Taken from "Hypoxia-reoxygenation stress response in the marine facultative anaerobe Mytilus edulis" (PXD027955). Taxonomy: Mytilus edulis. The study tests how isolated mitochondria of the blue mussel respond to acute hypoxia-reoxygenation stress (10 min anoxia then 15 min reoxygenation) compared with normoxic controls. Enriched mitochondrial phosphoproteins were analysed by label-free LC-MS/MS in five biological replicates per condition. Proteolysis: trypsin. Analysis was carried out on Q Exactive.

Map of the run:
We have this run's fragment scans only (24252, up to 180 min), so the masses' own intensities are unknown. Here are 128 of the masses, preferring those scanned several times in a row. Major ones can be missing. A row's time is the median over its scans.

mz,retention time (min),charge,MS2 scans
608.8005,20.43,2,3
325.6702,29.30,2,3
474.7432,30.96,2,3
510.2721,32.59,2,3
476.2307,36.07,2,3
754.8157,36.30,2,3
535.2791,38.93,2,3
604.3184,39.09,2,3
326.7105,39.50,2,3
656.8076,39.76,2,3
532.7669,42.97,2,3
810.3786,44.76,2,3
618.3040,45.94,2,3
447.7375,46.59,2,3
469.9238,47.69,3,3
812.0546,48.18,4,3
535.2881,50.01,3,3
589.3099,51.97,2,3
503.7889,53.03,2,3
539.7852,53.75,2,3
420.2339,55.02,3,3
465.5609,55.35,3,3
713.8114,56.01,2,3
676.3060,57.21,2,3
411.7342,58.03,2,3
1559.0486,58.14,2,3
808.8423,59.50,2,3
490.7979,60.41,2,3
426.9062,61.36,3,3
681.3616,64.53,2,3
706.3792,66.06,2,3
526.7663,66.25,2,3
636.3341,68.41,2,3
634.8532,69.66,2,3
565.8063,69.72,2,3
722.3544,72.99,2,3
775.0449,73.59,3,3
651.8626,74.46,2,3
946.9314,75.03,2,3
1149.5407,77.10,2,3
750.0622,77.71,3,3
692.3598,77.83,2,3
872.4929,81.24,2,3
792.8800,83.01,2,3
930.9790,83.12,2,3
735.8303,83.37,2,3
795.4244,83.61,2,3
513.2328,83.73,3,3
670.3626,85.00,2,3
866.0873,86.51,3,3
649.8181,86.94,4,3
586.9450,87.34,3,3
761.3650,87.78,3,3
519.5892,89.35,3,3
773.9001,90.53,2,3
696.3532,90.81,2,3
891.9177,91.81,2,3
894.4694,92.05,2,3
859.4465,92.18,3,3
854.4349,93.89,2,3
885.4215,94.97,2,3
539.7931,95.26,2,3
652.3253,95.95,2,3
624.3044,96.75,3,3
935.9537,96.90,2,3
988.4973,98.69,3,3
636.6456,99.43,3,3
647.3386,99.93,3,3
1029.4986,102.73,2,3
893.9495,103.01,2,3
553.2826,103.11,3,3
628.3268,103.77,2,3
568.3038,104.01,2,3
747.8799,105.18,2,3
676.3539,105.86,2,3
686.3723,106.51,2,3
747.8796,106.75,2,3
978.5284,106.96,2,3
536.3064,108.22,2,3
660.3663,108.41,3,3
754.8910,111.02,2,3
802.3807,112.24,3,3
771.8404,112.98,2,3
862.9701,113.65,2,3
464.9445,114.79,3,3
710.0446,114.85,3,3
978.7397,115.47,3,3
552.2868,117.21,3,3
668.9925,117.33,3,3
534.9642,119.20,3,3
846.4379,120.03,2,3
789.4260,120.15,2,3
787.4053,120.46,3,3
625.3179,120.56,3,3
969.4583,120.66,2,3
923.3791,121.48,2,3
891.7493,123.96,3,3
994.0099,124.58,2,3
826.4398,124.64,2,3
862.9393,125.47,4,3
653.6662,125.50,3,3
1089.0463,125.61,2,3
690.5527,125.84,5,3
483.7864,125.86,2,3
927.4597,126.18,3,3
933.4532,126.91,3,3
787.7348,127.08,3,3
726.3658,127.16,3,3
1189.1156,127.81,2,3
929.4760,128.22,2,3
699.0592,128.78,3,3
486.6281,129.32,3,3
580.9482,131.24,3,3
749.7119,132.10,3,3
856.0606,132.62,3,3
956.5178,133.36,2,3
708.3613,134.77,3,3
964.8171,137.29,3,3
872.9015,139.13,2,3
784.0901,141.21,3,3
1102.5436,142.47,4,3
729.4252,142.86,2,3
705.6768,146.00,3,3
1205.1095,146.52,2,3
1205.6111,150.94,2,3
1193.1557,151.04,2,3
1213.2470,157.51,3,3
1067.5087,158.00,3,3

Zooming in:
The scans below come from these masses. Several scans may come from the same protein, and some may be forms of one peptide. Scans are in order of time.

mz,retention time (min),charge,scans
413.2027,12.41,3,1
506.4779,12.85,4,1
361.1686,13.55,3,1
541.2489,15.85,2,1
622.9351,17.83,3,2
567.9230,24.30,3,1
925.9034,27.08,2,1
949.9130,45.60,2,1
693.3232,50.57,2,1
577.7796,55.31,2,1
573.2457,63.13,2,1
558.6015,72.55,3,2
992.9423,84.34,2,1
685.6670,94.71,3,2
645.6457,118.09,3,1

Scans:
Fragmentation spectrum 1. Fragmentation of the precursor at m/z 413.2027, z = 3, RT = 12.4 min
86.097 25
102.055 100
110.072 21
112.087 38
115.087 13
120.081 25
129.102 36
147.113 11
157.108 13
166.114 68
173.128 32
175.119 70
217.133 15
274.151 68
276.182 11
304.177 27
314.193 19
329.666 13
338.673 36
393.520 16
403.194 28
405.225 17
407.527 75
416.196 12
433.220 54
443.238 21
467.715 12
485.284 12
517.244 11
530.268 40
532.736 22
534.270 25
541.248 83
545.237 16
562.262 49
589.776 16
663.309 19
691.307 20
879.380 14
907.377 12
Fragment annotation:
- y1+, 175.12
- y2++, 166.11
- y4++, 274.15
- y5++, 338.67
- y6++, 403.19
- y7++, 467.72
- y8++, 541.25
- b2+, 304.18
- b3+, 433.22
- b4+, 562.26
- b5+, 691.31
- b7+, 907.38
- y1-H2O+, 157.11
- y2-NH3+, 314.19
- y3-NH3+, 443.24
- y4-NH3+, 530.27
- y5-H2O++, 329.67
- y8-NH3++, 532.74
- b3-NH3+, 416.20
- b4-NH3+, 545.24
- a2+, 276.18
- a3+, 405.23
- a4+, 534.27
- a5+, 663.31
- a7+, 879.38
- p-NH3+++, 407.53
- E immonium, 102.06
- R-NH3 immonium, 112.09
- F immonium, 120.08
Proposed peptide: RFEEESERR (0.99)

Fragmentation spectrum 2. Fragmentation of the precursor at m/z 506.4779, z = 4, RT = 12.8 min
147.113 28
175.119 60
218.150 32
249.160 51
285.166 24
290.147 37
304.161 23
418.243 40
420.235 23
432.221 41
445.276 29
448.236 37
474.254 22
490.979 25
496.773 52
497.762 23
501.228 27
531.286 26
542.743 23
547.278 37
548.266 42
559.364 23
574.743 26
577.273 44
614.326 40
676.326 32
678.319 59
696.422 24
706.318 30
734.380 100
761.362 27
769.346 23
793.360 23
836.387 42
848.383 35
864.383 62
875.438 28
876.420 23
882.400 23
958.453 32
Fragment annotation:
- y1+, 175.12
- y2+, 290.15
- y3+, 418.24
- y4+, 547.28
- y5+, 676.33
- y7+, 875.44
- b2+, 285.17
- b3+, 448.24
- b4+, 577.27
- b5+, 706.32
- b6+, 793.36
- b7+, 864.38
- b8++, 501.23
- b9++, 574.74
- a3+, 420.24
- a5+, 678.32
- a7+, 836.39
Proposed peptide: RQYEESAHM(ox)AQEEKDR (0.99)

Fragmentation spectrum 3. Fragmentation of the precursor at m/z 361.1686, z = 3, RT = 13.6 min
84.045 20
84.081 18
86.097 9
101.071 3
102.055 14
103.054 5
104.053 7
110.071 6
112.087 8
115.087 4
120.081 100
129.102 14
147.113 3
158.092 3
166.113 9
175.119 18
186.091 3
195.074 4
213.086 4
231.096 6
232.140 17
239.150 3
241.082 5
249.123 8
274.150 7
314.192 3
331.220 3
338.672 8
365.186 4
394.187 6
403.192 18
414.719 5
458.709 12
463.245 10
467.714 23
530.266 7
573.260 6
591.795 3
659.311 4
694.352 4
Compared with scan 1, the neutral mass is about 156.10 Da lighter. The peaks in common include scan 1's y1+, y2++, y4++, y5++, y6++ and y7++.
Fragment annotation:
- y1+, 175.12
- y2+, 331.22
- y2++, 166.11
- y4++, 274.15
- y5++, 338.67
- y6++, 403.19
- y7++, 467.71
- y1-NH3+, 158.09
- y2-NH3+, 314.19
- y4-NH3+, 530.27
- y5-NH3+, 659.31
- y6-H2O++, 394.19
- y7-H2O++, 458.71
- a2+, 249.12
- E-H2O immonium, 84.05
- E immonium, 102.06
- R-NH3 immonium, 112.09
- F immonium, 120.08
Proposed peptide: FEEESERR (0.99)

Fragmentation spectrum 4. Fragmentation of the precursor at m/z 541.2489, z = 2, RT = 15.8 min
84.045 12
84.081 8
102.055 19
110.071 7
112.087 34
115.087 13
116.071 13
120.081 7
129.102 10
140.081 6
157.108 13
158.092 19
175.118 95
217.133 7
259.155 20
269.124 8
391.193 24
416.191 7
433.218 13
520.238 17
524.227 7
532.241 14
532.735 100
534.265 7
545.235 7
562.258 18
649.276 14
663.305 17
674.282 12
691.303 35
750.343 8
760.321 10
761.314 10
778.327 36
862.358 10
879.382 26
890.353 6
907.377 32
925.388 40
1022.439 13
Compared with scan 1, this peptide measures about 156.10 Da lighter. Shared peaks include scan 1's b3+, b4+, b5+, b7+ and y1+.
Fragment annotation:
- y1+, 175.12
- y3+, 391.19
- y4+, 520.24
- y5+, 649.28
- y7+, 925.39
- b3+, 433.22
- b4+, 562.26
- b5+, 691.30
- b6+, 778.33
- b7+, 907.38
- y1-H2O+, 157.11
- y1-NH3+, 158.09
- b3-NH3+, 416.19
- b4-NH3+, 545.24
- b5-NH3+, 674.28
- b6-H2O+, 760.32
- b6-NH3+, 761.31
- b7-NH3+, 890.35
- a4+, 534.27
- a5+, 663.31
- a6+, 750.34
- a7+, 879.38
- p-H2O++, 532.24
- p-NH3++, 532.74
- E-H2O immonium, 84.05
- E immonium, 102.06
- R-NH3 immonium, 112.09
- F immonium, 120.08
Proposed peptide: RFEEESER (0.99)

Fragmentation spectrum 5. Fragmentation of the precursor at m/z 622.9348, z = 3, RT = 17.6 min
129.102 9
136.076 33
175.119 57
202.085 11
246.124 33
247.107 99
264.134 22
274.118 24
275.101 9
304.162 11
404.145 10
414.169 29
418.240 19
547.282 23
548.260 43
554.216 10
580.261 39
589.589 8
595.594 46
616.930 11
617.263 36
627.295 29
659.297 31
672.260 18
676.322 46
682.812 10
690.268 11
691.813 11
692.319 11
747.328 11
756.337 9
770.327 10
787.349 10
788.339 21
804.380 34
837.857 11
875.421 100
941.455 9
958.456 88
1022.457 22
Relative to scan 2, this peptide measures about 156.10 Da lighter. The peaks in common include that scan's y1+, y3+, y4+, y5+ and y7+.
Fragment annotation:
- y1+, 175.12
- y3+, 418.24
- y4+, 547.28
- y5+, 676.32
- y6+, 804.38
- y7+, 875.42
- y8+, 1022.46
- y9++, 580.26
- y11++, 659.30
- y13++, 788.34
- y8-CH4SO+, 958.46
- y9-CH4SO++, 548.26
- y11-CH4SO++, 627.30
- y13-CH4SO++, 756.34
- b2-H2O+, 274.12
- b2-NH3+, 275.10
- b3-NH3+, 404.15
- b6-H2O+, 690.27
- b7-H2O++, 414.17
- a2+, 264.13
- p-H2O+++, 616.93
- p-NH3+++, 617.26
- Y immonium, 136.08
Proposed peptide: QYEESAHM(ox)AQEEKDR (0.99)

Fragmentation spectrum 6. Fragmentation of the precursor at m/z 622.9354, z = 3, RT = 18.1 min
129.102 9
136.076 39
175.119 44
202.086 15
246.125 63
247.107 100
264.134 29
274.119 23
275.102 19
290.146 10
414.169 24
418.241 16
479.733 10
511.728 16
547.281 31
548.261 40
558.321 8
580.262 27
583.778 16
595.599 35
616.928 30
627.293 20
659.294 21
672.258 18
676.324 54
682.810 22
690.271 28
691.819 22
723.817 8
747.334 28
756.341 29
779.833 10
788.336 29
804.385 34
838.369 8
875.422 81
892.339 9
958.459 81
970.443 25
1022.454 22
Same precursor as scan 5. Recurring here: that scan's y4+, y5+, y6+, y7+, y8+, y9++, y11++ and y13++.
Fragment annotation:
- y1+, 175.12
- y2+, 290.15
- y3+, 418.24
- y4+, 547.28
- y5+, 676.32
- y6+, 804.39
- y7+, 875.42
- y8+, 1022.45
- y8++, 511.73
- y9++, 580.26
- y11++, 659.29
- y12++, 723.82
- y13++, 788.34
- y8-CH4SO+, 958.46
- y8-CH4SO++, 479.73
- y9-CH4SO++, 548.26
- y11-CH4SO++, 627.29
- y12-CH4SO++, 691.82
- y13-CH4SO++, 756.34
- y13-NH3++, 779.83
- b2-H2O+, 274.12
- b2-NH3+, 275.10
- b6-H2O+, 690.27
- b7-H2O++, 414.17
- a2+, 264.13
- p-H2O+++, 616.93
- Y immonium, 136.08
Proposed peptide: QYEESAHM(ox)AQEEKDR (0.99)

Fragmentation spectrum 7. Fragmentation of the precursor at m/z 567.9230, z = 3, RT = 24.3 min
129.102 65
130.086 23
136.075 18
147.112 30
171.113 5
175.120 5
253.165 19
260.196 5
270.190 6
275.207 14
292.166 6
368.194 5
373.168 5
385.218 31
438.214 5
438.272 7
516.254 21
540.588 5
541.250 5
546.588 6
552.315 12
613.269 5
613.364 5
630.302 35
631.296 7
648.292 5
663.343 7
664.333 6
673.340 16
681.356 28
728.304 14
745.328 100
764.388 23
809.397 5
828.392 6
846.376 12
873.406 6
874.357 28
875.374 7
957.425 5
Fragment annotation:
- y1+, 147.11
- y2+, 275.21
- y3+, 438.27
- y4+, 552.32
- y5+, 681.36
- y6+, 828.39
- y7+, 957.43
- b2+, 270.19
- b3+, 385.22
- b4+, 516.25
- b5+, 630.30
- b6+, 745.33
- b6++, 373.17
- y1-H2O+, 129.10
- y1-NH3+, 130.09
- y5-H2O+, 663.34
- y5-NH3+, 664.33
- y6-CH4SO+, 764.39
- b2-NH3+, 253.17
- b3-NH3+, 368.19
- b5-NH3+, 613.27
- b6-NH3+, 728.30
- p-CH4SO+++, 546.59
- int YK, 292.17
- Y immonium, 136.08
Proposed peptide: LRDMNDEM(ox)ENYKK (0.99)

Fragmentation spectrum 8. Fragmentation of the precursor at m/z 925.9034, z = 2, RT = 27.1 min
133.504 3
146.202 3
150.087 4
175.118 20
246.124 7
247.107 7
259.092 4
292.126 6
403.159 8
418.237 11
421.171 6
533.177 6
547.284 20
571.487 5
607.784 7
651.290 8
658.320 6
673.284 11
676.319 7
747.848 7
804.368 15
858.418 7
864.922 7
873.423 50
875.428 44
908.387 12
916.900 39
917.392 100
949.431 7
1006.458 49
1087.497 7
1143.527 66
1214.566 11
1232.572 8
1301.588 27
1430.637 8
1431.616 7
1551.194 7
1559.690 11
Compared with scan 5, this peptide measures about 15.99 Da lighter. Shared peaks include scan 5's y1+, y3+, y4+, y5+ and y7+. Moved by the same mass, divided by the ion's charge: scan 5's y8+ to 1006.46, y11++ to 651.29.
Fragment annotation:
- y1+, 175.12
- y3+, 418.24
- y4+, 547.28
- y5+, 676.32
- y7+, 875.43
- y8+, 1006.46
- y9+, 1143.53
- y10+, 1214.57
- y10++, 607.78
- y11+, 1301.59
- y11++, 651.29
- y12+, 1430.64
- y13+, 1559.69
- b2+, 292.13
- b3+, 421.17
- y5-H2O+, 658.32
- b3-H2O+, 403.16
- p-H2O++, 916.90
- p-NH3++, 917.39
- int EE, 259.09
Proposed peptide: QYEESAHMAQEEKDR (0.99)

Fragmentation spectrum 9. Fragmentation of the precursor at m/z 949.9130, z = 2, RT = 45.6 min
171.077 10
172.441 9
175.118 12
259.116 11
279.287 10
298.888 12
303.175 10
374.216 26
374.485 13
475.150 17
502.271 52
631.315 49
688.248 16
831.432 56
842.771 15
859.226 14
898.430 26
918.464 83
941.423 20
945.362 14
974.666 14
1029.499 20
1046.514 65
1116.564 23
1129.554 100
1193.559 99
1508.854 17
Fragment annotation:
- y1+, 175.12
- y2+, 303.18
- y3+, 374.22
- y4+, 502.27
- y5+, 631.32
- y7+, 831.43
- y8+, 918.46
- y9+, 1046.51
- y10+, 1193.56
- y9-NH3+, 1029.50
- y10-CH4SO+, 1129.55
- b4-H2O+, 475.15
Proposed peptide: ESEM(ox)NVM(ox)QSSLEQAQR (0.99)

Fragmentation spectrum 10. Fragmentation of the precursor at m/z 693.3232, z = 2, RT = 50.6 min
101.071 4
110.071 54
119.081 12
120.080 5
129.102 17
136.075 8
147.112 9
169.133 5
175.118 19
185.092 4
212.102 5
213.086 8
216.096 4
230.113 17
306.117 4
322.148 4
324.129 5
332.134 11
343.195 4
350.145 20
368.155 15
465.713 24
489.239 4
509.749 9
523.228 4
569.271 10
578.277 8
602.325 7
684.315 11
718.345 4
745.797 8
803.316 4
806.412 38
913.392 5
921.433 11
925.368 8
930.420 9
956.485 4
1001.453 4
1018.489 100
Fragment annotation:
- y1+, 175.12
- y4+, 489.24
- y5+, 602.33
- y7+, 806.41
- y8+, 921.43
- y9+, 1018.49
- y9++, 509.75
- y10++, 578.28
- b3+, 368.16
- y10-H2O++, 569.27
- b2-H2O+, 213.09
- b3-H2O+, 350.15
- p-H2O++, 684.32
- H immonium, 110.07
- F immonium, 120.08
Proposed peptide: ETHPN(deam)GFLANER (0.99)

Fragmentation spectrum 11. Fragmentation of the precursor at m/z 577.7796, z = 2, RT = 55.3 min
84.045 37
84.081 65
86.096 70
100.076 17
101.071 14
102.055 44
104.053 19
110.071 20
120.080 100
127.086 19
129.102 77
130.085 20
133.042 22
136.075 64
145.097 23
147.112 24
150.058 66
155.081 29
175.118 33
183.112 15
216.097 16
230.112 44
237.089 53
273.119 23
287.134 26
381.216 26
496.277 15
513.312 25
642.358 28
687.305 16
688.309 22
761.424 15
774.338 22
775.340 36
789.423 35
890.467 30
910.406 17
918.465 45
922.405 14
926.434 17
Fragment annotation:
- y1+, 150.06
- y2+, 237.09
- b4+, 513.31
- b5+, 642.36
- b6+, 789.42
- b7+, 918.47
- a6+, 761.42
- a7+, 890.47
- E-H2O immonium, 84.05
- K-NH3 immonium, 84.08
- L/I immonium, 86.10
- E immonium, 102.06
- M immonium, 104.05
- F immonium, 120.08
Proposed peptide: KRIDEFESM (0.99)

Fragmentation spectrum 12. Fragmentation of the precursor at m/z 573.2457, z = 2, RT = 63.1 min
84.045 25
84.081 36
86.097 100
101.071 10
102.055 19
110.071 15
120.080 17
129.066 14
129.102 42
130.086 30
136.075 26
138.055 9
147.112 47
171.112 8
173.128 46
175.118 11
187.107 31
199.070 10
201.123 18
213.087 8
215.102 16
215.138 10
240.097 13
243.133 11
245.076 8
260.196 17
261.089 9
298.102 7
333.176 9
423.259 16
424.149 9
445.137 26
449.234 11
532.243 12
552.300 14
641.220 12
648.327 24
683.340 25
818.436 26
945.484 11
Fragment annotation:
- y1+, 147.11
- y2+, 260.20
- y3+, 423.26
- y4+, 552.30
- y5+, 683.34
- b2+, 245.08
- y1-H2O+, 129.10
- y1-NH3+, 130.09
- b3-H2O+, 298.10
- b4-H2O+, 445.14
- a1+, 102.06
- int ME, 261.09
- int MEY, 424.15
- E-H2O immonium, 84.05
- K-NH3 immonium, 84.08
- L/I immonium, 86.10
- Y immonium, 136.08
Proposed peptide: EDAM(ox)MEYLK (0.99)

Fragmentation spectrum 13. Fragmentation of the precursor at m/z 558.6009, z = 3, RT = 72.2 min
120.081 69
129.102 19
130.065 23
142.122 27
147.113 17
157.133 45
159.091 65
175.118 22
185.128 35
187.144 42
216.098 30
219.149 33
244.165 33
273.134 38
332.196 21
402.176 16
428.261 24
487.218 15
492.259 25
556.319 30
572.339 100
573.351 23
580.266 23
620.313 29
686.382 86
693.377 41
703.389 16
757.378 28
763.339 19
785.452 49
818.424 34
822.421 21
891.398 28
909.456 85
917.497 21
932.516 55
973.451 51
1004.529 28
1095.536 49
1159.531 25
Fragment annotation:
- y1+, 175.12
- y4+, 492.26
- y5+, 620.31
- y6+, 757.38
- y8+, 973.45
- y9+, 1159.53
- y9++, 580.27
- y11+++, 487.22
- y4-CH4SO+, 428.26
- y5-CH4SO+, 556.32
- y6-CH4SO+, 693.38
- y7-CH4SO+, 822.42
- y8-CH4SO+, 909.46
- y9-CH4SO+, 1095.54
- a2+, 187.14
- int TNW, 402.18
- W immonium, 159.09
Proposed peptide: ITNWWSEHQGM(ox)LR (0.99)
Likely also present: ALFVNPGGTIK (2+, m/z 558.83): y1+ 147.11, b2+ 185.13, b3+ 332.20, y6+ 572.34, y7+ 686.38, y8+ 785.45, y9+ 932.52

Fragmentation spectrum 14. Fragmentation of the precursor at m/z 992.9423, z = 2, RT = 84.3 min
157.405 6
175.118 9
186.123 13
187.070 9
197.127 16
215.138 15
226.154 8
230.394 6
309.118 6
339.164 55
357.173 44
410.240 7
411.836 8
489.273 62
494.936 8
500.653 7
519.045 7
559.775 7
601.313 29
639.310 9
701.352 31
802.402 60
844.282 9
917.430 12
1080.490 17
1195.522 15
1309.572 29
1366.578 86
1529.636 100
Fragment annotation:
- y1+, 175.12
- y5+, 489.27
- y7+, 701.35
- y8+, 802.40
- y9+, 917.43
- y10+, 1080.49
- y11+, 1195.52
- y12+, 1309.57
- y13+, 1366.58
- y14+, 1529.64
- b3+, 357.17
- b3-H2O+, 339.16
- a2+, 215.14
Proposed peptide: EINVYGNDYDTPDGTGVR (0.90)

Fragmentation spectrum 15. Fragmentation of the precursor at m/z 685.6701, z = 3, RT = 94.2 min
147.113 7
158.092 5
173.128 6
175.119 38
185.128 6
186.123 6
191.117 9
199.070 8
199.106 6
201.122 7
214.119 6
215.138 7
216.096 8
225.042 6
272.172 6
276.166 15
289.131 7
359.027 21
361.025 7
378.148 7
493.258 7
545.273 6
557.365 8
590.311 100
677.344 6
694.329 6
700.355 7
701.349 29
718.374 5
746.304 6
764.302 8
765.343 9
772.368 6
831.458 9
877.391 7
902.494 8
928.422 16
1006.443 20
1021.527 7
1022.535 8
Fragment annotation:
- y1+, 147.11
- y5+, 493.26
- y6+, 590.31
- y7+, 718.37
- y8+, 831.46
- y9+, 902.49
- b2+, 201.12
- b7+, 764.30
- b8+, 877.39
- b9+, 1006.44
- y2-H2O+, 186.12
- y7-H2O+, 700.36
- y7-NH3+, 701.35
- b7-H2O+, 746.30
- a2+, 173.13
- int AI, 185.13
Proposed peptide: VTTM(ox)DAELEFAIQPSTTGK (0.99)

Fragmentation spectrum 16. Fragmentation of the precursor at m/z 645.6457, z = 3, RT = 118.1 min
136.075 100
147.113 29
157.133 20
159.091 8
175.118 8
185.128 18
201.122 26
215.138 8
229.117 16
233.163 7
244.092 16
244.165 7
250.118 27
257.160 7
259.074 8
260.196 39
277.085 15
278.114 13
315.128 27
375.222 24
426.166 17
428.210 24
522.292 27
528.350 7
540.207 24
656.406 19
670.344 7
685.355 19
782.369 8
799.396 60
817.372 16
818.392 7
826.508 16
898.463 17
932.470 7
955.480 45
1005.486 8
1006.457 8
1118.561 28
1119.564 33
Fragment annotation:
- y1+, 147.11
- y2+, 260.20
- y3+, 375.22
- y4+, 522.29
- y5+, 685.36
- y6+, 799.40
- y7+, 898.46
- y8+, 955.48
- y9+, 1118.56
- b2+, 185.13
- b4+, 428.21
- b6+, 670.34
- b7+, 817.37
- y6-NH3+, 782.37
- a2+, 157.13
- int DL-CO, 201.12
- int DL, 229.12
- int QD, 244.09
- int NY-CO, 250.12
- int EM(ox)-H2O, 259.07
- int EM(ox), 277.09
- int NY, 278.11
- int AQD, 315.13
- int YFD, 426.17
- int NYFD, 540.21
- Y immonium, 136.08
- y9+ isotope, 1119.56
Proposed peptide: IAQDLEM(ox)YGVNYFDIK (0.99)

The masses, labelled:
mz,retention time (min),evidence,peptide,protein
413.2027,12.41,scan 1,RFEEESERR,RDX (A0A8S3T3C9)
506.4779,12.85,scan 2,RQYEESAHM(ox)AQEEKDR,RDX (A0A8S3T3C9)
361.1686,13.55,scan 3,FEEESERR,RDX (A0A8S3T3C9)
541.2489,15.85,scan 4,RFEEESER,RDX (A0A8S3T3C9)
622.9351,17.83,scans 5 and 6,QYEESAHM(ox)AQEEKDR,RDX (A0A8S3T3C9)
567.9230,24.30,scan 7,LRDMNDEM(ox)ENYKK,RDX (A0A8S3T3C9)
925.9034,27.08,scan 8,QYEESAHMAQEEKDR,RDX (A0A8S3T3C9)
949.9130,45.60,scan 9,ESEM(ox)NVM(ox)QSSLEQAQR,RDX (A0A8S3T3C9)
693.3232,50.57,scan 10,ETHPN(deam)GFLANER,RDX (A0A8S3T3C9)
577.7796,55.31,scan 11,KRIDEFESM,RDX (A0A8S3T3C9)
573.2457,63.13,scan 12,EDAM(ox)MEYLK,RDX (A0A8S3T3C9)
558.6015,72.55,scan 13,ITNWWSEHQGM(ox)LR,RDX (A0A8S3T3C9)
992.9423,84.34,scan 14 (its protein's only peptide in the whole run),EINVYGNDYDTPDGTGVR,UDP-glucose 4-epimerase (A0A8S3TZD1) (rests on one peptide)
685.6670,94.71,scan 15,VTTM(ox)DAELEFAIQPSTTGK,RDX (A0A8S3T3C9)
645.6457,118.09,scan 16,IAQDLEM(ox)YGVNYFDIK,RDX (A0A8S3T3C9)

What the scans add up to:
- Scans 1, 2, 3, 4, 5, 6, 7, 8, 9, 10, 11, 12, 13, 15 and 16: 13 peptides of RDX (MEDL_36806, A0A8S3T3C9). These scans cover residues 9-27, 140-151, 172-209, 346-354, 365-377, 394-409, 432-447 and 597-605 of its 605 residues.